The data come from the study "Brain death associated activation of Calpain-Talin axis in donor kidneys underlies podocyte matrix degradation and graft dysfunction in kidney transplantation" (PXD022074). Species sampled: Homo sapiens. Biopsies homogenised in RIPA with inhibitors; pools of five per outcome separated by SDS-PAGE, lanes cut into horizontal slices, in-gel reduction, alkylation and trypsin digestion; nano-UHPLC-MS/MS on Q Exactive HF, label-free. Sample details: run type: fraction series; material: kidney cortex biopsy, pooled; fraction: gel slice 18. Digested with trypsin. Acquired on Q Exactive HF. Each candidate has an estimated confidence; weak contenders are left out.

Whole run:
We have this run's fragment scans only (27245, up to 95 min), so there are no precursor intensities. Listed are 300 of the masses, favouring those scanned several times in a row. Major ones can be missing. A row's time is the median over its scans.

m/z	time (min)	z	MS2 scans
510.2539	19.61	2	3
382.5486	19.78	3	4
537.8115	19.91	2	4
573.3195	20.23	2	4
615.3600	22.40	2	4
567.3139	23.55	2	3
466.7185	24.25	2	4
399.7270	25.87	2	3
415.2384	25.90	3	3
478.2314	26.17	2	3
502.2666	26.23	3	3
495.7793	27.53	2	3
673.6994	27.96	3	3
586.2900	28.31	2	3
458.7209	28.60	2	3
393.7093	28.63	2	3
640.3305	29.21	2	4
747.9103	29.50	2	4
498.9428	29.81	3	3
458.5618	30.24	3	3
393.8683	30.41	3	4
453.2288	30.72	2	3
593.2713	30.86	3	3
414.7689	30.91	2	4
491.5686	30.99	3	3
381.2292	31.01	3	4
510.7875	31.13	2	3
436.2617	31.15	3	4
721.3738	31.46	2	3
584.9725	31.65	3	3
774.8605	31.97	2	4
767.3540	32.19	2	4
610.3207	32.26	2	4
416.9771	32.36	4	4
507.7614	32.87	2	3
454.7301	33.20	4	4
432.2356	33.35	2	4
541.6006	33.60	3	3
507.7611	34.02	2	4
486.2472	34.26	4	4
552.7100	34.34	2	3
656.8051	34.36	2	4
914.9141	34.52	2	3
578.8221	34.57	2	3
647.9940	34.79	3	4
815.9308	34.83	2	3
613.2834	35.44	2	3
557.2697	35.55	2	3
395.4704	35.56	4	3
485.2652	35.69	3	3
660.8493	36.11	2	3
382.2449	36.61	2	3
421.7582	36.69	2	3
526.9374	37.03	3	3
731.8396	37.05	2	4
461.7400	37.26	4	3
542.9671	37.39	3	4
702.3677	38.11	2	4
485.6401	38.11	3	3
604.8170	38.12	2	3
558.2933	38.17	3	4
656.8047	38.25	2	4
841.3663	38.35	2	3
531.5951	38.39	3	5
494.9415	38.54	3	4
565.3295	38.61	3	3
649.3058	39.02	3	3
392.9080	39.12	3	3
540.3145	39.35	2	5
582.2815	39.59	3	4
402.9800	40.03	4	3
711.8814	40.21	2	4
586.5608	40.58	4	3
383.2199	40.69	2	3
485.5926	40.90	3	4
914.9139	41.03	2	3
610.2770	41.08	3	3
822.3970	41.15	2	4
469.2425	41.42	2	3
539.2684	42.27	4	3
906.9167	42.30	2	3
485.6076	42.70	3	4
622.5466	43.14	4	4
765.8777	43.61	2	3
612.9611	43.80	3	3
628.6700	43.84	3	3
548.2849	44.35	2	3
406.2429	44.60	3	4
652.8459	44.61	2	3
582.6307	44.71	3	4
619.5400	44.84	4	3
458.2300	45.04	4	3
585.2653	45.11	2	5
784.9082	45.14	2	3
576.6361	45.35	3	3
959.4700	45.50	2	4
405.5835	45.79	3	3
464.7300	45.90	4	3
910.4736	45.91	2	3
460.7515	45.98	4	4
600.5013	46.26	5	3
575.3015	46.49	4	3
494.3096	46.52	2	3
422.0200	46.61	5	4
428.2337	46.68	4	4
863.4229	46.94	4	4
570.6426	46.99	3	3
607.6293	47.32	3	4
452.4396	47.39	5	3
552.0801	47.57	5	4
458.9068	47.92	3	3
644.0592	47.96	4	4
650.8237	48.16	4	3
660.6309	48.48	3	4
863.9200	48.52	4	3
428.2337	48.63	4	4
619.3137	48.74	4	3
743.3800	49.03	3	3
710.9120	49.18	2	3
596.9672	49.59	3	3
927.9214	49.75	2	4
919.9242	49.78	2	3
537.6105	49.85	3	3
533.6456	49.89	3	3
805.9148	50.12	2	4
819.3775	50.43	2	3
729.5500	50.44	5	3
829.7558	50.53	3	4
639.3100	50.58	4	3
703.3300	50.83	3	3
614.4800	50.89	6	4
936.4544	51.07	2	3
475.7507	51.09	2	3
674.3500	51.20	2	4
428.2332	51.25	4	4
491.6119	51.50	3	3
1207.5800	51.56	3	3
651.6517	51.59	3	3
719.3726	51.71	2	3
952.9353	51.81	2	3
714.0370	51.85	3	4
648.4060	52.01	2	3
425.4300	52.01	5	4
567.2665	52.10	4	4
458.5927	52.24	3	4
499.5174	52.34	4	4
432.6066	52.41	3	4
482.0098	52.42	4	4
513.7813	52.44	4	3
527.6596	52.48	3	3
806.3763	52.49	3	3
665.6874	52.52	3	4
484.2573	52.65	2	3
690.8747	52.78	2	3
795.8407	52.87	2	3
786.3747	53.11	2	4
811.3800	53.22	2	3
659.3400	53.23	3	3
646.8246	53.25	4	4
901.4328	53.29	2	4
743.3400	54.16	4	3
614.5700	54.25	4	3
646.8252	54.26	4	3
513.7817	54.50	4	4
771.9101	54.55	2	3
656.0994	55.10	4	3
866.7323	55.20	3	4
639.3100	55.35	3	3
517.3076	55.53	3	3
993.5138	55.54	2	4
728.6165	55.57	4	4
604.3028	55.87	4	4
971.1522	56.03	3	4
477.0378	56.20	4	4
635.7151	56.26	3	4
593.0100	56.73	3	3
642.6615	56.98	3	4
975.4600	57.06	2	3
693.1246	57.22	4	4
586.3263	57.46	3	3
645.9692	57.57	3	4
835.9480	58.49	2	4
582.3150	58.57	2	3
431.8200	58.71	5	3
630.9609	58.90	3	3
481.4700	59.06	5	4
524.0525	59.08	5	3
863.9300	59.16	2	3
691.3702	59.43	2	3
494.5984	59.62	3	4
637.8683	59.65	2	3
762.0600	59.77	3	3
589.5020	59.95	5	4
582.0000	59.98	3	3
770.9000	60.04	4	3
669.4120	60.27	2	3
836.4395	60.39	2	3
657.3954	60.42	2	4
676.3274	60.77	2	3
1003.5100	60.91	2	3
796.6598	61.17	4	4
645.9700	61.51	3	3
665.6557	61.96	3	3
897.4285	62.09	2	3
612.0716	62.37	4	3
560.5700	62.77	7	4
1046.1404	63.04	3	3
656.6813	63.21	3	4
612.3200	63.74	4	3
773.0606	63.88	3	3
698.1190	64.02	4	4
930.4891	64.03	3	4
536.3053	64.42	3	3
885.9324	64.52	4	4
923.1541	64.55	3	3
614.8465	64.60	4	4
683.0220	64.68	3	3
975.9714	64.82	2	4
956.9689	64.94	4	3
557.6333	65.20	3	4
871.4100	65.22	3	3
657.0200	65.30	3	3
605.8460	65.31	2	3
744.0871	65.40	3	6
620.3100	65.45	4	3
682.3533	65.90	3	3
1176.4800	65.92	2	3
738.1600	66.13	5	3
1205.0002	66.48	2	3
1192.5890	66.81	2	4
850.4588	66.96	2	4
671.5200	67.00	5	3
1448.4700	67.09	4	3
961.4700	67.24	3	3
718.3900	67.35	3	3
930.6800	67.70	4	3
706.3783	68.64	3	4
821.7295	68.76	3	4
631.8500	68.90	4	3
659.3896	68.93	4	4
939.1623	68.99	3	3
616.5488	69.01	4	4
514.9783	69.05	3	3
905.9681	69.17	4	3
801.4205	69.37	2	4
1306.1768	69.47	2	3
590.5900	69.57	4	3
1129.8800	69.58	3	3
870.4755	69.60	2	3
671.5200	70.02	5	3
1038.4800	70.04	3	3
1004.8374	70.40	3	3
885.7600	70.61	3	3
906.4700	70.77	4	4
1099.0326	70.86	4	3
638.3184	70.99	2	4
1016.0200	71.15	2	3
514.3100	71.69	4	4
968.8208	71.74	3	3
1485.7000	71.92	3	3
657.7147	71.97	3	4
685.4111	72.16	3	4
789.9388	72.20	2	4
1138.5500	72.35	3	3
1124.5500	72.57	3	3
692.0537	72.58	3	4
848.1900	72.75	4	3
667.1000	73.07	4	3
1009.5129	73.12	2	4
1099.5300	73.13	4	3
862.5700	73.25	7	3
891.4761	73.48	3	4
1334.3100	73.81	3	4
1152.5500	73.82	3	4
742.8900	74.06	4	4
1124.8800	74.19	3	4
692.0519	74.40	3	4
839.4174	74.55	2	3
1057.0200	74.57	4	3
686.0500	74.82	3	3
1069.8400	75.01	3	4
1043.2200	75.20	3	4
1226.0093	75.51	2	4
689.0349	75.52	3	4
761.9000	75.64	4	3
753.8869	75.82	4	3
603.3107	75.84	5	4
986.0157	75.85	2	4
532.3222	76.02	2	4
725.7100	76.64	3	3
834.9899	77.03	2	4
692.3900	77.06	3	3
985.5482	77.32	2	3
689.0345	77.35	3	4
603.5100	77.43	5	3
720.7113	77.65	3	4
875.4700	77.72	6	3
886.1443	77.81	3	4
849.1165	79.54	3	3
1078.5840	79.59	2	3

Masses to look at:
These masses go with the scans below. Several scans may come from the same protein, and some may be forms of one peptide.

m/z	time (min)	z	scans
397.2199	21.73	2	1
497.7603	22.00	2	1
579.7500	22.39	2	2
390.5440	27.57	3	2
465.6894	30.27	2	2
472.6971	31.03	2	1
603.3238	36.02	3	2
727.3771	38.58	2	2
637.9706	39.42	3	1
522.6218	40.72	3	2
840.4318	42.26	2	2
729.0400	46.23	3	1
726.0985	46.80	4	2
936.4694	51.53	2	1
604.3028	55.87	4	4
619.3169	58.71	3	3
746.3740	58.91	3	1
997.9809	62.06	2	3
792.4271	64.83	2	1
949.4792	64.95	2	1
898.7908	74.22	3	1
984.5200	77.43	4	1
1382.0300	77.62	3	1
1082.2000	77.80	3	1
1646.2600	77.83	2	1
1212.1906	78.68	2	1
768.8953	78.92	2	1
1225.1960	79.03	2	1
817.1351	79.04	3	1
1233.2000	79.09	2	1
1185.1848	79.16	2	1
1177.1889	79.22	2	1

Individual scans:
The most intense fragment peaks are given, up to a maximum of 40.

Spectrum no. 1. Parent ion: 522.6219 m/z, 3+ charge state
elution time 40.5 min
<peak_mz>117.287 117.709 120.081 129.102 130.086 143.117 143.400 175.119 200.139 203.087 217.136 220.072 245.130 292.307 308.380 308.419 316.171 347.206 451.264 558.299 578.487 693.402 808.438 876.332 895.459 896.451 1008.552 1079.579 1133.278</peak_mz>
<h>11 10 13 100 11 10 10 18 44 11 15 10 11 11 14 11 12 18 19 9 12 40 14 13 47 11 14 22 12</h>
Call: KNIMALSDGGKLYR
Probability correct: 99%
Competing matches: none close
From: Calbindin (CALB1, P05937)
What each peak is: {"175.12": "y1", "347.21": "y6^2", "451.26": "y3", "558.30": "b5", "693.40": "y6", "808.44": "y7", "895.46": "y8", "1008.55": "y9", "1079.58": "y10"}

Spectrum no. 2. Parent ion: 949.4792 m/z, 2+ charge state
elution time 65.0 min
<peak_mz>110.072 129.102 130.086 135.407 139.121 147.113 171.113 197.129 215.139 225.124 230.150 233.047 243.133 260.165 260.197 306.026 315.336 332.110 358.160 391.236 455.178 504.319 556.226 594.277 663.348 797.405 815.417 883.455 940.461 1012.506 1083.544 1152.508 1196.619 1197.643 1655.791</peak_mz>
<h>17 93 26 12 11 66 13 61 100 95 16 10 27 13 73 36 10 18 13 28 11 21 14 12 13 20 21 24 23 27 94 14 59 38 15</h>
Call: (ac)-TVDDTKLAEYTDLMLK
Probability correct: 85%
Competing matches: none close
From: Calbindin (CALB1, P05937)
What each peak is: {"129.10": "y1-18", "130.09": "y1-17", "147.11": "y1", "215.14": "a2", "225.12": "b2-18", "230.15": "int(TK)", "243.13": "b2", "260.20": "y2", "332.11": "int(DDT)", "358.16": "b3", "391.24": "y3", "455.18": "b4-18", "504.32": "y4", "556.23": "b5-18", "797.41": "b7-18", "815.42": "b7", "883.46": "y7", "940.46": "parent-18^2", "1012.51": "y8", "1083.54": "y9", "1196.62": "y10", "1655.79": "y14"}

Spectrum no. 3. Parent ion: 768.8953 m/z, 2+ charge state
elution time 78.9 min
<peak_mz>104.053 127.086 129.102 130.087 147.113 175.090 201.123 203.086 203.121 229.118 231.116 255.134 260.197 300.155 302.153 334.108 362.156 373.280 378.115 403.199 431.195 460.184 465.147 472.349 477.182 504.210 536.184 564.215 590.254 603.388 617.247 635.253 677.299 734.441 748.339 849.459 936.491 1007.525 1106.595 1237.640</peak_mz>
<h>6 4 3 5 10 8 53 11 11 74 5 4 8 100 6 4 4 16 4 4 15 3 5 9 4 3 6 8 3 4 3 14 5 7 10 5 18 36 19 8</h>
Call: DLAMVASDMMVLLK
Probability correct: 99%
Competing matches: none close
From: Retinoid-inducible serine carboxypeptidase (SCPEP1, Q9HB40)
What each peak is: {"104.05": "imm(M)", "129.10": "y1-18", "130.09": "y1-17", "147.11": "y1", "175.09": "int(AM-28)", "201.12": "a2", "203.09": "int(AM)", "203.12": "int(MV-28)", "229.12": "b2", "231.12": "int(MV)", "260.20": "y2", "300.16": "b3", "302.15": "int(AMV)", "334.11": "int(SDM)", "362.16": "int(MMV)", "373.28": "y3", "378.12": "int(DMM)", "403.20": "a4", "431.20": "b4", "465.15": "int(SDMM)", "472.35": "y4", "477.18": "int(DMMV)", "603.39": "y5", "849.46": "y7", "936.49": "y8", "1007.53": "y9", "1106.60": "y10", "1237.64": "y11"}

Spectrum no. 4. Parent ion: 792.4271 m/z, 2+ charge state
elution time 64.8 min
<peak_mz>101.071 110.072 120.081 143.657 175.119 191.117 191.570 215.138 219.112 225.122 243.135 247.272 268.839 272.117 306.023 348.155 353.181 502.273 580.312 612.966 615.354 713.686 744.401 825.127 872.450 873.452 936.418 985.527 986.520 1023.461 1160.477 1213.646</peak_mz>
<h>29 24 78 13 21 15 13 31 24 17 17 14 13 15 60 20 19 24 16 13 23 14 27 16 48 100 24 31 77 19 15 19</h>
Call: ELQNLIQ(deam)ELQQAR
Probability correct: 95%
Competing matches: none close
From: Calbindin (CALB1, P05937)
What each peak is: {"101.07": "imm(Q)", "175.12": "y1", "215.14": "a2", "225.12": "b2-18", "243.14": "b2", "353.18": "b3-18", "502.27": "y4", "580.31": "b5-18", "615.35": "y5", "744.40": "y6", "873.45": "y7", "986.52": "y8", "1213.65": "y10"}

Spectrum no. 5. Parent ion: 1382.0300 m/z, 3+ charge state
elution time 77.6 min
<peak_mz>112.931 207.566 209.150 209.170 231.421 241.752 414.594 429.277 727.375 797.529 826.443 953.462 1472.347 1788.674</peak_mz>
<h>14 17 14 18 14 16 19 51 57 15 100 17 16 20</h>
Call: LFWVWLLVAGTQGVNDGDM(ox)RLADGGATNQGRVEIFYR with an M+3 precursor
Probability correct: 25%
Competing matches: LFWVWLLVAGTQGVNDGDM(ox)RLADGGATN(deam)QGRVEIFYR with an M+2 precursor, 10%; LFWVWLLVAGTQGVN(deam)DGDM(ox)RLADGGATNQGRVEIFYR with an M+2 precursor, 5%; LFW(ox)VWLLVAGTQGVNDGDMRLADGGATNQGRVEIFYR with an M+3 precursor, 5%
From: Galectin-3-binding protein (LGALS3BP, Q08380), if the peptide is right
What each peak is under the best match: {"727.38": "y5", "826.44": "y6"}

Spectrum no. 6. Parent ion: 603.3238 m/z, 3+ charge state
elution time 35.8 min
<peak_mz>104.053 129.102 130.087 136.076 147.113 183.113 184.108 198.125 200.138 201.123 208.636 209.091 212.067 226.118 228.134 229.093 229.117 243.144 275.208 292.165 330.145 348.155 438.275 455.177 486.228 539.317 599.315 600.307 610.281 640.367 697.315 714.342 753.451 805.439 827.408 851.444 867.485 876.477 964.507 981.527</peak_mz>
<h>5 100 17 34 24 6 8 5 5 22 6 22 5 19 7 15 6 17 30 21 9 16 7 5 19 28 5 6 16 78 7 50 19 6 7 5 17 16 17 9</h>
Call: NKQDLDINNITTYKK
Probability correct: 99%
Competing matches: none close
From: Calbindin (CALB1, P05937)
What each peak is: {"129.10": "y1-18", "130.09": "y1-17", "136.08": "imm(Y)", "147.11": "y1", "200.14": "int(IN-28)", "201.12": "int(DL-28)", "226.12": "b2-17", "228.13": "int(IN)", "229.09": "int(NN)", "229.12": "int(DL)", "243.14": "b2", "275.21": "y2", "292.17": "int(YK)", "438.28": "y3", "486.23": "b4", "539.32": "y4", "599.32": "b5", "640.37": "y5", "697.32": "b6-17", "714.34": "b6", "753.45": "y6", "867.49": "y7", "964.51": "y8-17", "981.53": "y8"}

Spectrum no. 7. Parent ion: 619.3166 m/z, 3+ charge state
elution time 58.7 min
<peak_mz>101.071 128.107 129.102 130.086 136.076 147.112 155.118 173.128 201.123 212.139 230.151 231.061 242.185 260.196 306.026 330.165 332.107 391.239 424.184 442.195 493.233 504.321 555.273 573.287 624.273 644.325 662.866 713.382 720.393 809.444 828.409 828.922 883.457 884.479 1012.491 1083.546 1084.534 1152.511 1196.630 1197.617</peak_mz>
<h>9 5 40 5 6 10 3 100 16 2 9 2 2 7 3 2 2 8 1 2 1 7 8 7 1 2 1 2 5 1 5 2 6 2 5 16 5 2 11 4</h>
Relative to scan 2, this peptide measures about 42.02 Da lighter. Shared peaks include scan 2's y1, y2, y3, y4, y7, y8, y9 and y10. Moved by the same mass: that scan's b2 to 201.12.
Call: TVDDTKLAEYTDLMLK
Probability correct: 99%
Competing matches: none close
From: Calbindin (CALB1, P05937)
What each peak is: {"129.10": "y1-18", "130.09": "y1-17", "136.08": "imm(Y)", "147.11": "y1", "173.13": "a2", "201.12": "b2", "212.14": "int(TK-18)", "230.15": "int(TK)", "231.06": "int(DD)", "242.19": "y2-18", "260.20": "y2", "330.17": "int(TDL)", "332.11": "int(DDT)", "391.24": "y3", "504.32": "y4", "662.87": "y11^2", "713.38": "y12^2", "720.39": "y6", "828.41": "y14^2", "883.46": "y7", "1012.49": "y8", "1083.55": "y9", "1196.63": "y10"}

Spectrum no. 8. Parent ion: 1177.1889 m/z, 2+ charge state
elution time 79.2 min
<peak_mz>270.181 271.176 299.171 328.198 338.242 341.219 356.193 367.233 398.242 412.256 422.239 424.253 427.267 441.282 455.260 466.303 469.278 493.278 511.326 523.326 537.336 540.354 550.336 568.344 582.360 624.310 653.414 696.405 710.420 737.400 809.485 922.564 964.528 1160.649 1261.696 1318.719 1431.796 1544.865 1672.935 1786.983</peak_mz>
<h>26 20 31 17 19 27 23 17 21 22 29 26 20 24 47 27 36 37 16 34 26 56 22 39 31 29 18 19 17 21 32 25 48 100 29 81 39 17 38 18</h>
Call: GLVAGGIIGALLGTPVGGLLMAFQK
Probability correct: 99%
Competing matches: none close
From: Complex I assembly factor TIMMDC1, mitochondrial (TIMMDC1, Q9NPL8)
What each peak is: {"270.18": "b3", "299.17": "int(AGGI)", "341.22": "b4", "398.24": "b5", "422.24": "y3", "424.25": "int(PVGGL)", "427.27": "a6", "455.26": "b6", "493.28": "y4", "537.34": "int(PVGGLL)", "550.34": "b7-18", "568.34": "b7", "624.31": "y5", "737.40": "y6", "809.49": "b10", "922.56": "b11", "964.53": "y9", "1160.65": "y11", "1261.70": "y12", "1318.72": "y13", "1431.80": "y14", "1544.87": "y15", "1672.94": "y17"}

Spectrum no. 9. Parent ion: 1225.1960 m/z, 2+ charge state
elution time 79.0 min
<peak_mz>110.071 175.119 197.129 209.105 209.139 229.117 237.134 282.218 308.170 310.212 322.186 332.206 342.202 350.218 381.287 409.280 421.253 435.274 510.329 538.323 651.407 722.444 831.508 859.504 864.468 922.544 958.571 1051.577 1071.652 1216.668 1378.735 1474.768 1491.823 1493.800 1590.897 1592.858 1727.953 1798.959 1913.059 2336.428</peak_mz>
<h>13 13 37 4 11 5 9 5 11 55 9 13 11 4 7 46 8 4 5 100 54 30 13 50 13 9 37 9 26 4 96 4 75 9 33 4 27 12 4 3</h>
Call: (+26)-IGIVELAHVLPTEENFLLLFR
Probability correct: 90%
Competing matches: none close
From: Calbindin (CALB1, P05937)
What each peak is: {"110.07": "imm(H)", "175.12": "y1", "197.13": "b2", "209.11": "int(AH)", "209.14": "int(HV-28)", "229.12": "int(VE)", "237.13": "int(HV)", "282.22": "a3", "308.17": "int(AHV)", "310.21": "b3", "322.19": "y2", "342.20": "int(IVE)", "350.22": "int(HVL)", "381.29": "a4", "409.28": "b4", "421.25": "int(LAHV)", "435.27": "y3", "510.33": "a5", "538.32": "b5", "651.41": "b6", "722.44": "b7", "831.51": "a8", "859.50": "b8", "864.47": "y14^2", "922.54": "y7", "958.57": "b9", "1071.65": "b10", "1216.67": "parent-17^2", "1378.74": "y11", "1491.82": "y12", "1590.90": "y13", "1727.95": "y14"}

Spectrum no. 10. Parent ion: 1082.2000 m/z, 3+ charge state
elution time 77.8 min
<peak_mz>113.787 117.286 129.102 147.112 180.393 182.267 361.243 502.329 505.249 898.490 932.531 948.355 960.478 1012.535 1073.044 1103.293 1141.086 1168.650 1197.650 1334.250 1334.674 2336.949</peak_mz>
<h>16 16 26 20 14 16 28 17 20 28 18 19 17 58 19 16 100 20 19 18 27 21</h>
Call: EATELWGKAEM(ox)IIEQNTDGVNFYNILTK with an M+1 precursor
Probability correct: 35%
Competing matches: EATELWGKAEM(ox)IIEQN(deam)TDGVNFYNILTK, 10%; EATELW(ox)GKAEMIIEQNTDGVNFYNILTK with an M+1 precursor, 5%
From: Retinoid-inducible serine carboxypeptidase (SCPEP1, Q9HB40), if the peptide is right
What each peak is under the best match: {"129.10": "y1-18", "147.11": "y1", "361.24": "y3", "898.49": "y7", "1012.54": "y8", "1168.65": "y10"}

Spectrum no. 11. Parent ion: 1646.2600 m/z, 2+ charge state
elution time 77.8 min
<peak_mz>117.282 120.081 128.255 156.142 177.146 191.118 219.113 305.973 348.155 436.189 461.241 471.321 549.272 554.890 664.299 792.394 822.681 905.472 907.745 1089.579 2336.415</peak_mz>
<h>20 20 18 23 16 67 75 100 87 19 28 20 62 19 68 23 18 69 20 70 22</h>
Call: AFELYDQDGNGYIDENELDALLKDLC(cam)EK with an M+1 precursor
Probability correct: 60%
Competing matches: AFELYDQDGN(deam)GYIDENELDALLKDLC(cam)EK, 20%; AFELYDQDGNGYIDEN(deam)ELDALLKDLC(cam)EK, 5%
From: Calbindin (CALB1, P05937)
What each peak is under the best match: {"120.08": "imm(F)", "191.12": "a2", "219.11": "b2", "348.16": "b3", "436.19": "y3", "461.24": "b4", "549.27": "y4", "664.30": "y5", "792.39": "y6", "905.47": "y7"}

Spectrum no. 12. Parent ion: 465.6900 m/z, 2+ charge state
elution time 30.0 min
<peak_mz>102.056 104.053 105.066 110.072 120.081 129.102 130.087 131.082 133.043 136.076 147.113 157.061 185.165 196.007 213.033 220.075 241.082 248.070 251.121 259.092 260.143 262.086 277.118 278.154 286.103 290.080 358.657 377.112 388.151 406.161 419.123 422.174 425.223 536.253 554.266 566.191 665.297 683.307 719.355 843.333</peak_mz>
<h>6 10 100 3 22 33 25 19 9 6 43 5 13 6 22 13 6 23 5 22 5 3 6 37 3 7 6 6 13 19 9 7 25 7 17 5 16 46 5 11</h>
Call: SC(cam)EEFMK
Probability correct: 99%
Competing matches: none close
From: Calbindin (CALB1, P05937)
What each peak is: {"102.06": "imm(E)", "104.05": "imm(M)", "120.08": "imm(F)", "129.10": "y1-18", "130.09": "y1-17", "133.04": "imm(C(cam))", "147.11": "y1", "220.08": "a2", "241.08": "int(EE-18)", "248.07": "b2", "259.09": "int(EE)", "260.14": "y2-18", "262.09": "int(C(cam)E-28)", "277.12": "int(EF)", "278.15": "y2", "290.08": "int(C(cam)E)", "377.11": "b3", "388.15": "int(EEF-18)", "406.16": "int(EEF)", "419.12": "int(C(cam)EE)", "422.17": "y6^2", "425.22": "y3", "536.25": "y4-18", "554.27": "y4", "566.19": "int(C(cam)EEF)", "665.30": "y5-18", "683.31": "y5", "843.33": "y6"}

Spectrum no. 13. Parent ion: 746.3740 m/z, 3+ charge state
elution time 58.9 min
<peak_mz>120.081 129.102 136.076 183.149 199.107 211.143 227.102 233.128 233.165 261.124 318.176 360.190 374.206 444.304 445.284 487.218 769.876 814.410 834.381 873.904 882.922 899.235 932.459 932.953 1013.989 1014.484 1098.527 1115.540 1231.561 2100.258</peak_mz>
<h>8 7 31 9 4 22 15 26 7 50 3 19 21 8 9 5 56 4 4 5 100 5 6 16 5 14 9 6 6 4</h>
Call: LPYVPEPYYPESGWDRLR
Probability correct: 90%
Competing matches: none close
From: Complex I assembly factor TIMMDC1, mitochondrial (TIMMDC1, Q9NPL8)
What each peak is: {"136.08": "imm(Y)", "183.15": "a2", "199.11": "int(PE-28)", "211.14": "b2", "227.10": "int(PE)", "233.13": "int(PY-28)", "261.12": "int(PY)", "360.19": "int(PYV)", "374.21": "b3", "444.30": "y3", "487.22": "int(PEPY)", "769.88": "y12^2", "834.38": "y13^2", "873.90": "y14-18^2", "882.92": "y14^2", "932.46": "y15^2", "1013.99": "y16^2", "1098.53": "y9-17", "1115.54": "y9"}

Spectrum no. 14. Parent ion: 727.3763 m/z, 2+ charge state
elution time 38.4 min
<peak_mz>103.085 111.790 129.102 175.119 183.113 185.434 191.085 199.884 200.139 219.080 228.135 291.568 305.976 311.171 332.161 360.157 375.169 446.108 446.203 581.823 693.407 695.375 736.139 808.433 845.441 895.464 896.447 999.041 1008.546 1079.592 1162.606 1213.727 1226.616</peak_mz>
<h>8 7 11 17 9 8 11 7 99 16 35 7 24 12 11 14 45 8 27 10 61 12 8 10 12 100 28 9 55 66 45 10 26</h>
Against scan 1, this peptide measures about 112.11 Da lighter. Recurring here: scan 1's y1, y6, y7, y8, y9 and y10. Shifted by that mass: that scan's b5 to 446.20 (b4 here).
Call: NIM(ox)ALSDGGKLYR
Probability correct: 99%
Competing matches: none close
From: Calbindin (CALB1, P05937)
What each peak is: {"175.12": "y1", "191.09": "int(M(ox)A-28)", "200.14": "a2", "219.08": "int(M(ox)A)", "228.14": "b2", "311.17": "b3-64", "332.16": "int(IM(ox)A)", "375.17": "b3", "446.20": "b4", "693.41": "y6", "695.38": "parent-64^2", "808.43": "y7", "895.46": "y8", "1008.55": "y9", "1079.59": "y10", "1226.62": "y11"}

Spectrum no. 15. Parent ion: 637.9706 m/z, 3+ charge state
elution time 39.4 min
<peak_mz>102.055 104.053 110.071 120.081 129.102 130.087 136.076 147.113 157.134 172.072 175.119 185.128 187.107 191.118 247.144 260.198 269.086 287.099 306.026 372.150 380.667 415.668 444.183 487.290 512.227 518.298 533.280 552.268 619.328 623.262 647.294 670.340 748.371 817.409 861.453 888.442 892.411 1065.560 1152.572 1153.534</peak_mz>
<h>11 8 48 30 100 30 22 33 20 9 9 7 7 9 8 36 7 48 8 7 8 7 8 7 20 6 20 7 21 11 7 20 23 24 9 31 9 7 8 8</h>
Call: KYDTDHSGFIETEELK
Probability correct: 99%
Competing matches: none close
From: Calbindin (CALB1, P05937)
What each peak is: {"102.06": "imm(E)", "110.07": "imm(H)", "120.08": "imm(F)", "129.10": "y1-18", "130.09": "y1-17", "136.08": "imm(Y)", "147.11": "y1", "260.20": "y2", "372.15": "b6-17^2", "380.67": "b6^2", "415.67": "b7-17^2", "444.18": "b8-17^2", "533.28": "y9^2", "619.33": "y5", "623.26": "b5", "647.29": "b11^2", "748.37": "y6", "861.45": "y7", "892.41": "y15^2", "1065.56": "y9", "1152.57": "y10"}
Likely also present: GNDVAFHFNPR, 2+, precursor 637.31. Ions: b2 172.07, y1 175.12, b3 287.10, y5 670.34, y6 817.41, y7 888.44

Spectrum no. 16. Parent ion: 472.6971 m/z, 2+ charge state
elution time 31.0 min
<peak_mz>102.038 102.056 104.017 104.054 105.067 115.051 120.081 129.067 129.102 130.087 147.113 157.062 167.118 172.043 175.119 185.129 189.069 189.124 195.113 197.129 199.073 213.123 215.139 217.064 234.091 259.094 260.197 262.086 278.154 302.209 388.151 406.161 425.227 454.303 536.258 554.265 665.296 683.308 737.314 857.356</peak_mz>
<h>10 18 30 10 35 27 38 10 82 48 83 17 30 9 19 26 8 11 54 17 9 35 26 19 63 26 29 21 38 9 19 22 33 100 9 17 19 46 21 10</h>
Against scan 12, the neutral mass is about 14.01 Da heavier. Recurring here: that scan's y1, y2, y3, y4 and y5. Shifted by that mass: scan 12's b2 to 262.09, y6 to 857.36.
Call: SC(pam)EEFMK
Probability correct: 90%
Competing matches: none close
From: Calbindin (CALB1, P05937)
What each peak is: {"102.06": "imm(E)", "104.05": "imm(M)", "120.08": "imm(F)", "129.10": "y1-18", "130.09": "y1-17", "147.11": "y1", "234.09": "a2", "262.09": "b2", "278.15": "y2", "388.15": "int(EEF-18)", "406.16": "int(EEF)", "425.23": "y3", "536.26": "y4-18", "554.27": "y4", "665.30": "y5-18", "683.31": "y5", "857.36": "y6"}

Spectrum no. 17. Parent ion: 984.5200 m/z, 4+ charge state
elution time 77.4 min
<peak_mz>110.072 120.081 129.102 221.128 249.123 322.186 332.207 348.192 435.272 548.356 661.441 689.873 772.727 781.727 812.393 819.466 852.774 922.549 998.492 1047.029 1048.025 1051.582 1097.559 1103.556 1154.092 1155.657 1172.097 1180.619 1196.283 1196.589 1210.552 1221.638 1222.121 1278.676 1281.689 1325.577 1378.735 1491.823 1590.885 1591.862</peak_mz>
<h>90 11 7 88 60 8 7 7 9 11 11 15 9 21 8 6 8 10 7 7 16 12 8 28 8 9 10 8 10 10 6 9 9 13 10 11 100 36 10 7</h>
Call: TFVDQYGQRDDGKIGIVELAHVLPTEENFLLLFR with an M+2 precursor
Probability correct: 99%
Competing matches: none close
From: Calbindin (CALB1, P05937)
What each peak is: {"110.07": "imm(H)", "120.08": "imm(F)", "221.13": "a2", "249.12": "b2", "322.19": "y2", "348.19": "b3", "435.27": "y3", "548.36": "y4", "661.44": "y5", "689.87": "y11^2", "781.73": "b21^3", "812.39": "b14^2", "922.55": "y7", "1051.58": "y8", "1103.56": "b20^2", "1155.66": "y20^2", "1172.10": "b21^2", "1210.55": "b10", "1221.64": "b22^2", "1281.69": "y10", "1325.58": "b11", "1378.74": "y11", "1491.82": "y12", "1590.89": "y13"}

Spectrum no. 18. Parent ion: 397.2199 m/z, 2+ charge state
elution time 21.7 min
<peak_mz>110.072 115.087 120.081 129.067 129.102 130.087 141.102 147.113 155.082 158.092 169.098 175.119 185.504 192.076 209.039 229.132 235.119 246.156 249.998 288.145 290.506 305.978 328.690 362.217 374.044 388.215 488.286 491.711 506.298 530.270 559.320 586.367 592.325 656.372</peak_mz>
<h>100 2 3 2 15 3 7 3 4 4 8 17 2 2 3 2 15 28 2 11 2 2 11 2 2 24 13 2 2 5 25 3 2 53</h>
Call: HPALEAR
Probability correct: 98%
Competing matches: none close
From: EKC/KEOPS complex subunit TP53RK (TP53RK, Q96S44)
What each peak is: {"110.07": "imm(H)", "141.10": "int(PA-28)", "158.09": "y1-17", "169.10": "int(PA)", "175.12": "y1", "229.13": "y2-17", "235.12": "b2", "246.16": "y2", "288.15": "b3-18", "328.69": "y6^2", "388.22": "parent-18^2", "488.29": "y4", "530.27": "b5-18", "559.32": "y5", "656.37": "y6"}

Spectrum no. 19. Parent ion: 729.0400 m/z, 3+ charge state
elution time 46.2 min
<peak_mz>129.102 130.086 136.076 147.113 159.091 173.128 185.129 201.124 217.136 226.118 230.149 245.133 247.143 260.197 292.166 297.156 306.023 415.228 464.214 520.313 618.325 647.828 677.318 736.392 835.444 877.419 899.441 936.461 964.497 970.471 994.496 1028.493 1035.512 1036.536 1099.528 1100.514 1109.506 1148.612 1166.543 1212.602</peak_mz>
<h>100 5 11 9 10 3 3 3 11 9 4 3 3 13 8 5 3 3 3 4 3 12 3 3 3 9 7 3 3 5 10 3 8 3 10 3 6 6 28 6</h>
Relative to scan 7, this peptide measures about 329.17 Da heavier. Recurring here: scan 7's y1 and y2. Moved by the same mass: scan 7's y7 to 1212.60 (y10 here).
Call: ANKTVDDTKLAEYTDLM(ox)LK
Probability correct: 99%
Competing matches: none close
From: Calbindin (CALB1, P05937)
What each peak is: {"129.10": "y1-18", "130.09": "y1-17", "136.08": "imm(Y)", "147.11": "y1", "260.20": "y2", "297.16": "b3-17", "415.23": "b4", "520.31": "y4", "618.33": "y5-17", "736.39": "y6", "877.42": "y15-17^2", "899.44": "y7", "936.46": "y16^2", "964.50": "y8-64", "1028.49": "y8", "1099.53": "y9", "1148.61": "y10-64", "1212.60": "y10"}

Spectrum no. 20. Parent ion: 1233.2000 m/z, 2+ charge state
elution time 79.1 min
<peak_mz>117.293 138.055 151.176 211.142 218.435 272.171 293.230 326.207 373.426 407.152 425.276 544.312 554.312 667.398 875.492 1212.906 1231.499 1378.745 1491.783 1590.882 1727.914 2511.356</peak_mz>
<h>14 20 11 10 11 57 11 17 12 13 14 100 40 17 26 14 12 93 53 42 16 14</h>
Call: (ac)-IGIVELAHVLPTEENFLLLFR
Probability correct: 40%
Competing matches: none close
From: Calbindin (CALB1, P05937), if the peptide is right
What each peak is: {"211.14": "int(LP)", "326.21": "b3", "425.28": "b4", "554.31": "b5", "667.40": "b6", "875.49": "b8", "1378.75": "y11", "1491.78": "y12", "1590.88": "y13", "1727.91": "y14"}

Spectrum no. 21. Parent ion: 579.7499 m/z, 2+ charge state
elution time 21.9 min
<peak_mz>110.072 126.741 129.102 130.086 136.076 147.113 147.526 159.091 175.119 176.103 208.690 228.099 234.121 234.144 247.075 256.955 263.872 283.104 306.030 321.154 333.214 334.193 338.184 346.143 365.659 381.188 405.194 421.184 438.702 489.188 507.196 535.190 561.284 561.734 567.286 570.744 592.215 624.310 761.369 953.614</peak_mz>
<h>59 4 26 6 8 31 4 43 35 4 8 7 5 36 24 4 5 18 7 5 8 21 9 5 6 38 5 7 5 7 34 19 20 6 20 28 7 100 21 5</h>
Call: (pyro)-QGNDHGTQYR
Probability correct: 99%
Competing matches: none close
From: Mitochondrial peptide methionine sulfoxide reductase (MSRA, Q9UJ68)
What each peak is: {"110.07": "imm(H)", "136.08": "imm(Y)", "175.12": "y1", "283.10": "b3", "321.15": "y2-17", "338.18": "y2", "381.19": "y6^2", "438.70": "y7^2", "507.20": "a5", "535.19": "b5", "567.29": "y4", "570.74": "parent-18^2", "592.22": "b6", "624.31": "y5", "761.37": "y6"}

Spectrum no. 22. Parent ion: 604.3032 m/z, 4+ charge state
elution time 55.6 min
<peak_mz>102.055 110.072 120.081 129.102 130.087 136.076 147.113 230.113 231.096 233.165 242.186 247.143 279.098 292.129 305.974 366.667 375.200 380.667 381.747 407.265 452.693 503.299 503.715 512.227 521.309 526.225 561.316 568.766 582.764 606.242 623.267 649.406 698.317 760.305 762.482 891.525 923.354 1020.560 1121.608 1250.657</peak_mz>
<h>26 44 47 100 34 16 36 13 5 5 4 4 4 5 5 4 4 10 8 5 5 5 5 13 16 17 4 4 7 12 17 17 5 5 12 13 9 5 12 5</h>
Compared with scan 15, the neutral mass is about 502.29 Da heavier. Recurring here: scan 15's b5, b6^2 and y1. Shifted by that mass: scan 15's y2 to 762.48 (y6 here), y5 to 1121.61 (y9 here), y6 to 1250.66 (y10 here).
Call: KYDTDHSGFIETEELKNFLK
Probability correct: 99%
Competing matches: none close
From: Calbindin (CALB1, P05937)
What each peak is: {"102.06": "imm(E)", "110.07": "imm(H)", "120.08": "imm(F)", "129.10": "y1-18", "130.09": "y1-17", "136.08": "imm(Y)", "147.11": "y1", "231.10": "int(ET)", "242.19": "y2-18", "279.10": "int(YD)", "292.13": "int(SGF)", "375.20": "int(NFL)", "380.67": "b6^2", "381.75": "y6^2", "407.27": "y3", "452.69": "b8^2", "503.30": "y4-18", "521.31": "y4", "526.23": "b9^2", "561.32": "y9^2", "582.76": "b10^2", "606.24": "b5-17", "623.27": "b5", "649.41": "y5", "762.48": "y6", "891.53": "y7", "1020.56": "y8", "1121.61": "y9", "1250.66": "y10"}

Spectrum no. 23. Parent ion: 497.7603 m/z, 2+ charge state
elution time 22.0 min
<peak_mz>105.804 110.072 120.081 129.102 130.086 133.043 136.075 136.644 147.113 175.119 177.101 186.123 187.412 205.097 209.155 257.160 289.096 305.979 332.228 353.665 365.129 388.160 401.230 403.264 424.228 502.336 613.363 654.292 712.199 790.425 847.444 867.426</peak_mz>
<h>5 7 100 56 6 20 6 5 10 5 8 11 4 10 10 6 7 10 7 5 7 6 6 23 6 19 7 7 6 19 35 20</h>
Call: FGC(cam)QVAGKK
Probability correct: 99%
Competing matches: none close
From: Ketohexokinase (KHK, P50053)
What each peak is: {"120.08": "imm(F)", "129.10": "y1-18", "130.09": "y1-17", "133.04": "imm(C(cam))", "147.11": "y1", "177.10": "a2", "186.12": "int(GK)", "205.10": "b2", "257.16": "int(AGK)", "289.10": "int(C(cam)Q)", "332.23": "y3", "365.13": "b3", "403.26": "y4", "424.23": "y8^2", "502.34": "y5", "613.36": "y6-17", "790.43": "y7", "847.44": "y8"}

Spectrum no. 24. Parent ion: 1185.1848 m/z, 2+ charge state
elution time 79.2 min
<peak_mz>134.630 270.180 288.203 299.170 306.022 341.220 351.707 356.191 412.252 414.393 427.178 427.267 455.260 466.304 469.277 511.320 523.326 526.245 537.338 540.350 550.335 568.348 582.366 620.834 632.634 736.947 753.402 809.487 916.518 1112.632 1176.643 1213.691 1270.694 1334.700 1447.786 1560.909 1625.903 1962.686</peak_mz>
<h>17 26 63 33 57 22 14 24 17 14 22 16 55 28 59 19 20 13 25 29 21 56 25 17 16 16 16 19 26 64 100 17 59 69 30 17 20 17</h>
Relative to scan 8, this peptide measures about 15.99 Da heavier. The peaks in common include that scan's b3, b4, b6, b7 and b10. Moved by the same mass: that scan's y6 to 753.40, y11 to 1176.64, y13 to 1334.70, y14 to 1447.79.
Call: GLVAGGIIGALLGTPVGGLLM(ox)AFQK
Probability correct: 90%
Competing matches: none close
From: Complex I assembly factor TIMMDC1, mitochondrial (TIMMDC1, Q9NPL8)
What each peak is: {"270.18": "b3", "299.17": "int(AGGI)", "341.22": "b4", "427.27": "a6", "455.26": "b6", "537.34": "int(PVGGLL)", "540.35": "a7", "550.34": "b7-18", "568.35": "b7", "753.40": "y6", "809.49": "b10", "916.52": "y9-64", "1176.64": "y11", "1213.69": "y12-64", "1334.70": "y13", "1447.79": "y14", "1560.91": "y15"}

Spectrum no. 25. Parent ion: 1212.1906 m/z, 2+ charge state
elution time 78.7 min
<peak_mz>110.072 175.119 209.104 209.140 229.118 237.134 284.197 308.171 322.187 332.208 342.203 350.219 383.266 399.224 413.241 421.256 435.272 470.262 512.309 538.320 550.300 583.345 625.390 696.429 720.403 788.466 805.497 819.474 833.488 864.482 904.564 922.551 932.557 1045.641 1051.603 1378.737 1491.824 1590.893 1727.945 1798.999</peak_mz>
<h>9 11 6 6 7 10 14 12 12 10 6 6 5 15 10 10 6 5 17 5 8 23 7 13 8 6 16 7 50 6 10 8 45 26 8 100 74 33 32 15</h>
Compared with scan 9, this peptide measures about 26.01 Da lighter. Shared peaks include scan 9's y2, y3, y7, y11, y12, y13, y14 and y14^2. Moved by the same mass: that scan's b3 to 284.20, b4 to 383.27, b5 to 512.31, b6 to 625.39, b7 to 696.43.
Call: IGIVELAHVLPTEENFLLLFR
Probability correct: 99%
Competing matches: none close
From: Calbindin (CALB1, P05937)
What each peak is: {"110.07": "imm(H)", "175.12": "y1", "209.10": "int(AH)", "209.14": "int(HV-28)", "229.12": "int(VE)", "237.13": "int(HV)", "284.20": "b3", "308.17": "int(AHV)", "322.19": "y2", "342.20": "int(IVE)", "350.22": "int(HVL)", "383.27": "b4", "399.22": "int(GIVE)", "413.24": "int(VELA)", "421.26": "int(LAHV)", "435.27": "y3", "512.31": "b5", "625.39": "b6", "696.43": "b7", "805.50": "a8", "833.49": "b8", "864.48": "y14^2", "904.56": "a9", "922.55": "y7", "932.56": "b9", "1045.64": "b10", "1051.60": "y8", "1378.74": "y11", "1491.82": "y12", "1590.89": "y13", "1727.95": "y14", "1799.00": "y15"}

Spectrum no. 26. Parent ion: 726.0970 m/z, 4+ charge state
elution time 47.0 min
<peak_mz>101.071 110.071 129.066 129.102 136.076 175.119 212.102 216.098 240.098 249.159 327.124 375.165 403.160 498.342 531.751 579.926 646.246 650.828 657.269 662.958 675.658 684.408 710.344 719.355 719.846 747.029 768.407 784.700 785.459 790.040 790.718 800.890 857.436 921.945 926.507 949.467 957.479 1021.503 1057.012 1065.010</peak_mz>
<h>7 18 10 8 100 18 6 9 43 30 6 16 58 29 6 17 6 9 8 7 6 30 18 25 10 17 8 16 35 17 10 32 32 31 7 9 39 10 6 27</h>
Call: (pyro)-QQYIEQSQAEIYHNRFDAVQSAHR
Probability correct: 99%
Competing matches: none close
From: Complex I assembly factor TIMMDC1, mitochondrial (TIMMDC1, Q9NPL8)
What each peak is: {"101.07": "imm(Q)", "110.07": "imm(H)", "136.08": "imm(Y)", "175.12": "y1", "212.10": "a2", "216.10": "int(QS)", "240.10": "b2", "375.17": "a3", "403.16": "b3", "650.83": "y11^2", "710.34": "y18^3", "719.36": "y12^2", "768.41": "y7", "800.89": "y13^2", "857.44": "y14^2", "921.95": "y15^2", "957.48": "y16^2", "1021.50": "y17^2", "1065.01": "y18^2"}

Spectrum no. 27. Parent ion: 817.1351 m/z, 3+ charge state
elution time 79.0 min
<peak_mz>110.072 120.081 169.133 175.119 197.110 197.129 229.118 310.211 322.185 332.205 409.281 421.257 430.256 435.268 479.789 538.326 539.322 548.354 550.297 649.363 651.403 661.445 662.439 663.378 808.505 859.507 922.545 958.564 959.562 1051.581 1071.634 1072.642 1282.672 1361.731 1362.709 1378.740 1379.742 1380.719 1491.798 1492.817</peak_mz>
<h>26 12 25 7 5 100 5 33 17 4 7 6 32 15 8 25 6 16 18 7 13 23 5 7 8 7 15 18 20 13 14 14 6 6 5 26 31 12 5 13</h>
The same neutral mass as scan 9, at another charge and at about the same time. Shared peaks include scan 9's b8, b9, y1, y2, y3, y7, y11 and y12.
Call: (+26)-IGIVELAHVLPTEENFLLLFR
Probability correct: 90%
Competing matches: none close
From: Calbindin (CALB1, P05937)
What each peak is: {"110.07": "imm(H)", "120.08": "imm(F)", "169.13": "a2", "175.12": "y1", "197.13": "b2", "229.12": "int(VE)", "310.21": "b3", "322.19": "y2", "409.28": "b4", "421.26": "b8-18^2", "430.26": "b8^2", "435.27": "y3", "479.79": "b9^2", "538.33": "b5", "548.35": "y4", "651.40": "b6", "661.45": "y5", "808.51": "y6", "859.51": "b8", "922.55": "y7", "958.56": "b9", "959.56": "b9 M+1", "1051.58": "y8", "1361.73": "y11-17", "1378.74": "y11", "1379.74": "y11 M+1", "1491.80": "y12"}

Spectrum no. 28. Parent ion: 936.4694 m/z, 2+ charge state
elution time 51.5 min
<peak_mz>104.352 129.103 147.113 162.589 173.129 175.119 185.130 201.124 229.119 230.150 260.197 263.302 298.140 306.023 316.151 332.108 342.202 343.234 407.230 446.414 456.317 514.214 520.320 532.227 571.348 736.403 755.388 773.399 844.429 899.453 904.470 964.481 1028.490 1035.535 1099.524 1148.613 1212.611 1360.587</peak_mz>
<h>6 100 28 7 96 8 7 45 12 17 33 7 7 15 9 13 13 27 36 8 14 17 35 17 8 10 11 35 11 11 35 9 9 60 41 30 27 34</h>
Relative to scan 7, this peptide measures about 16.00 Da heavier. The peaks in common include that scan's b2, y1 and y2. Moved by the same mass: that scan's y3 to 407.23, y4 to 520.32, y6 to 736.40, y7 to 899.45, y8 to 1028.49.
Call: TVDDTKLAEYTDLM(ox)LK
Probability correct: 99%
Competing matches: none close
From: Calbindin (CALB1, P05937)
What each peak is: {"129.10": "y1-18", "147.11": "y1", "173.13": "a2", "185.13": "int(LA)", "201.12": "b2", "229.12": "int(DL)", "230.15": "int(TK)", "260.20": "y2", "298.14": "b3-18", "316.15": "b3", "332.11": "int(DDT)", "343.23": "y3-64", "407.23": "y3", "456.32": "y4-64", "514.21": "b5-18", "520.32": "y4", "532.23": "b5", "571.35": "y5-64", "736.40": "y6", "755.39": "b7-18", "773.40": "b7", "844.43": "b8", "899.45": "y7", "904.47": "parent-64^2", "1028.49": "y8", "1035.54": "y9-64", "1099.52": "y9", "1148.61": "y10-64", "1212.61": "y10"}

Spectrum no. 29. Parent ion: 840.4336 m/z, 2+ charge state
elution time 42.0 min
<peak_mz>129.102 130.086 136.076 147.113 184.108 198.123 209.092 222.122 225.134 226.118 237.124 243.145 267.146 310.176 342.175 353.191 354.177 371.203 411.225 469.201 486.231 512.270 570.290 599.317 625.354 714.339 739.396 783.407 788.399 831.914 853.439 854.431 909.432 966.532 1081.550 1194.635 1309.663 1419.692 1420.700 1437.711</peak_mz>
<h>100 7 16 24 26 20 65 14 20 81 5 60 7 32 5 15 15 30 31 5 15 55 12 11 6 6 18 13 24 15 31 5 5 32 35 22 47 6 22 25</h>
Compared with scan 6, the neutral mass is about 128.10 Da lighter. The peaks in common include that scan's b2, b4, b5, b6 and y1. Moved by the same mass: scan 6's y3 to 310.18 (y2 here), y4 to 411.23 (y3 here), y5 to 512.27 (y4 here), y6 to 625.35 (y5 here), y7 to 739.40 (y6 here).
Call: NKQDLDINNITTYK
Probability correct: 99%
Competing matches: none close
From: Calbindin (CALB1, P05937)
What each peak is: {"129.10": "y1-18", "130.09": "y1-17", "136.08": "imm(Y)", "147.11": "y1", "225.13": "b2-18", "226.12": "b2-17", "243.15": "b2", "310.18": "y2", "342.18": "int(INN)", "353.19": "b3-18", "354.18": "b3-17", "371.20": "b3", "411.23": "y3", "469.20": "b4-17", "486.23": "b4", "512.27": "y4", "599.32": "b5", "625.35": "y5", "714.34": "b6", "739.40": "y6", "783.41": "y13^2", "831.91": "parent-17^2", "853.44": "y7", "966.53": "y8", "1081.55": "y9", "1194.64": "y10", "1309.66": "y11", "1420.70": "y12-17", "1437.71": "y12"}

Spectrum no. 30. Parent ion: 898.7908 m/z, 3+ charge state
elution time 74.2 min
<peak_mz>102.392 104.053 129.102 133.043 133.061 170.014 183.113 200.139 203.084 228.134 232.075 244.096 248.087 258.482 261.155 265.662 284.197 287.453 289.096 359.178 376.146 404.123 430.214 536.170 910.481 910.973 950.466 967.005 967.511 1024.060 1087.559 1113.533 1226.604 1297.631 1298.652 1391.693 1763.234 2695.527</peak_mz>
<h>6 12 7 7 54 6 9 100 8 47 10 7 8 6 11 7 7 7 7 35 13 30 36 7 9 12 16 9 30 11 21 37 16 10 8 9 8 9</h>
Call: NIMALSDGGKLYRTDLALILC(cam)AGDN
Probability correct: 90%
Competing matches: none close
From: Calbindin (CALB1, P05937)
What each peak is: {"104.05": "imm(M)", "133.04": "imm(C(cam))", "133.06": "y1", "200.14": "a2", "203.08": "int(MA)", "228.13": "b2", "232.08": "int(C(cam)A)", "248.09": "y2", "289.10": "int(C(cam)AG)", "359.18": "b3", "376.15": "y4", "404.12": "int(C(cam)AGD)", "430.21": "b4", "536.17": "y5", "910.48": "b17^2", "967.01": "b18^2"}

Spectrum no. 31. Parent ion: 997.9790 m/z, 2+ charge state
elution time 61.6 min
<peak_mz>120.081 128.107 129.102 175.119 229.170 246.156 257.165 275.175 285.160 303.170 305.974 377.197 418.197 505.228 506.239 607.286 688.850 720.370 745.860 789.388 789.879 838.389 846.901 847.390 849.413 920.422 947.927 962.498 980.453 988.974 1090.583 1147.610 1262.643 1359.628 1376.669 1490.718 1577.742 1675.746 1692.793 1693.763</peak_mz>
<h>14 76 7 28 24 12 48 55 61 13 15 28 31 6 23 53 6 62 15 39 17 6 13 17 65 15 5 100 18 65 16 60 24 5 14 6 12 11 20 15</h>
Call: (ac)-LFDSNNDGKLELTEMAR
Probability correct: 80%
Competing matches: none close
From: Calbindin (CALB1, P05937), if the peptide is right
What each peak is: {"120.08": "imm(F)", "128.11": "a1", "175.12": "y1", "246.16": "y2", "275.18": "a2", "285.16": "b2-18", "303.17": "b2", "377.20": "y3", "418.20": "b3", "505.23": "b4", "506.24": "y4", "607.29": "y5", "688.85": "y12^2", "720.37": "y6", "745.86": "y13^2", "789.39": "y14^2", "838.39": "y15-17^2", "846.90": "y15^2", "849.41": "y7", "920.42": "y16^2", "962.50": "y8", "988.97": "parent-18^2", "1090.58": "y9", "1147.61": "y10", "1262.64": "y11", "1376.67": "y12", "1490.72": "y13", "1577.74": "y14", "1675.75": "y15-17", "1692.79": "y15"}

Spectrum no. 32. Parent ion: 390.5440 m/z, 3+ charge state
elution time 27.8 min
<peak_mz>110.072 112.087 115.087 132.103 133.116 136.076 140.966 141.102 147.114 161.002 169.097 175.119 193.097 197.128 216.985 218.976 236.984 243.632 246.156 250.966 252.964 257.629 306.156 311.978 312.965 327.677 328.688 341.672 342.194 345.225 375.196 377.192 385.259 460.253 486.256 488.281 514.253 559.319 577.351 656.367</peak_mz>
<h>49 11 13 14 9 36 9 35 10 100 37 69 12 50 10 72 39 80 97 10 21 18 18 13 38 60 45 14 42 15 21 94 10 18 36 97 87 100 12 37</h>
Compared with scan 18, the neutral mass is about 376.18 Da heavier. Shared peaks include that scan's y1, y2, y4, y5, y6 and y6^2.
Call: GYRHPALEAR
Probability correct: 99%
Competing matches: none close
From: EKC/KEOPS complex subunit TP53RK (TP53RK, Q96S44)
What each peak is: {"110.07": "imm(H)", "112.09": "imm(R-17)", "136.08": "imm(Y)", "141.10": "int(PA-28)", "169.10": "int(PA)", "175.12": "y1", "193.10": "a2", "246.16": "y2", "257.63": "b4^2", "306.16": "b5^2", "328.69": "y6^2", "341.67": "b6^2", "375.20": "y3", "377.19": "b3", "486.26": "a4", "488.28": "y4", "514.25": "b4", "559.32": "y5", "656.37": "y6"}

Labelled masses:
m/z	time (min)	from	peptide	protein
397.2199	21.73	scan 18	HPALEAR	TP53RK
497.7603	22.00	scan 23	FGC(cam)QVAGKK	KHK
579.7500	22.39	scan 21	(pyro)-QGNDHGTQYR	MSRA
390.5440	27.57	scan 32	GYRHPALEAR	TP53RK
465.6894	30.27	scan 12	SC(cam)EEFMK	CALB1
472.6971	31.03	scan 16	SC(pam)EEFMK	CALB1
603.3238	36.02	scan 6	NKQDLDINNITTYKK	CALB1
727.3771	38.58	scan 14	NIM(ox)ALSDGGKLYR	CALB1
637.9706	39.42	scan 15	KYDTDHSGFIETEELK	CALB1
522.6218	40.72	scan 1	KNIMALSDGGKLYR	CALB1
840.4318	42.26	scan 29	NKQDLDINNITTYK	CALB1
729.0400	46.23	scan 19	ANKTVDDTKLAEYTDLM(ox)LK	CALB1
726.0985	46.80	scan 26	(pyro)-QQYIEQSQAEIYHNRFDAVQSAHR	TIMMDC1
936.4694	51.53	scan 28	TVDDTKLAEYTDLM(ox)LK	CALB1
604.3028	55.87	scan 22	KYDTDHSGFIETEELKNFLK	CALB1
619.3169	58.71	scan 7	TVDDTKLAEYTDLMLK	CALB1
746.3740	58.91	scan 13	LPYVPEPYYPESGWDRLR	TIMMDC1
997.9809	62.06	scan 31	(ac)-LFDSNNDGKLELTEMAR (uncertain)	CALB1, if the peptide is right
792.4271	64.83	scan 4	ELQNLIQ(deam)ELQQAR	CALB1
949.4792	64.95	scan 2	(ac)-TVDDTKLAEYTDLMLK	CALB1
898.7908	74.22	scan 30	NIMALSDGGKLYRTDLALILC(cam)AGDN	CALB1
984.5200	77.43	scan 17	TFVDQYGQRDDGKIGIVELAHVLPTEENFLLLFR with an M+2 precursor	CALB1
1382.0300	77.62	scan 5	LFWVWLLVAGTQGVNDGDM(ox)RLADGGATNQGRVEIFYR with an M+3 precursor (only a guess)	LGALS3BP, if the peptide is right
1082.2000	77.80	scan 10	EATELWGKAEM(ox)IIEQNTDGVNFYNILTK with an M+1 precursor (only a guess)	SCPEP1, if the peptide is right
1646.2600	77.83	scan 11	AFELYDQDGNGYIDENELDALLKDLC(cam)EK with an M+1 precursor (uncertain)	CALB1
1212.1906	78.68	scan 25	IGIVELAHVLPTEENFLLLFR	CALB1
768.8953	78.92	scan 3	DLAMVASDMMVLLK	SCPEP1
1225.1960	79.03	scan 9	(+26)-IGIVELAHVLPTEENFLLLFR	CALB1
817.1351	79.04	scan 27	(+26)-IGIVELAHVLPTEENFLLLFR	CALB1
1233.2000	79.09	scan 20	(ac)-IGIVELAHVLPTEENFLLLFR (only a guess)	CALB1, if the peptide is right
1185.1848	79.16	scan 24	GLVAGGIIGALLGTPVGGLLM(ox)AFQK	TIMMDC1
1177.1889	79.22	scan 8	GLVAGGIIGALLGTPVGGLLMAFQK	TIMMDC1

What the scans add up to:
- Scans 1, 2, 4, 6, 7, 9, 11, 12, 14, 15, 16, 17, 19, 22, 25, 27, 28, 29 and 30: 14 peptides of Calbindin (CALB1, P05937). These scans cover residues 35-47, 60-93, 99-105, 109-128, 134-152 and 194-261 of its 261 residues. Scans 20 and 31 may belong here too.
- Scans 8, 13, 24 and 26: 3 peptides of Complex I assembly factor TIMMDC1, mitochondrial (TIMMDC1, Q9NPL8). These scans cover residues 42-59, 102-125 and 187-211 of its 285 residues.
- Scans 18 and 32: 2 peptides of EKC/KEOPS complex subunit TP53RK (TP53RK, Q96S44). These scans cover residues 66-75 of its 253 residues.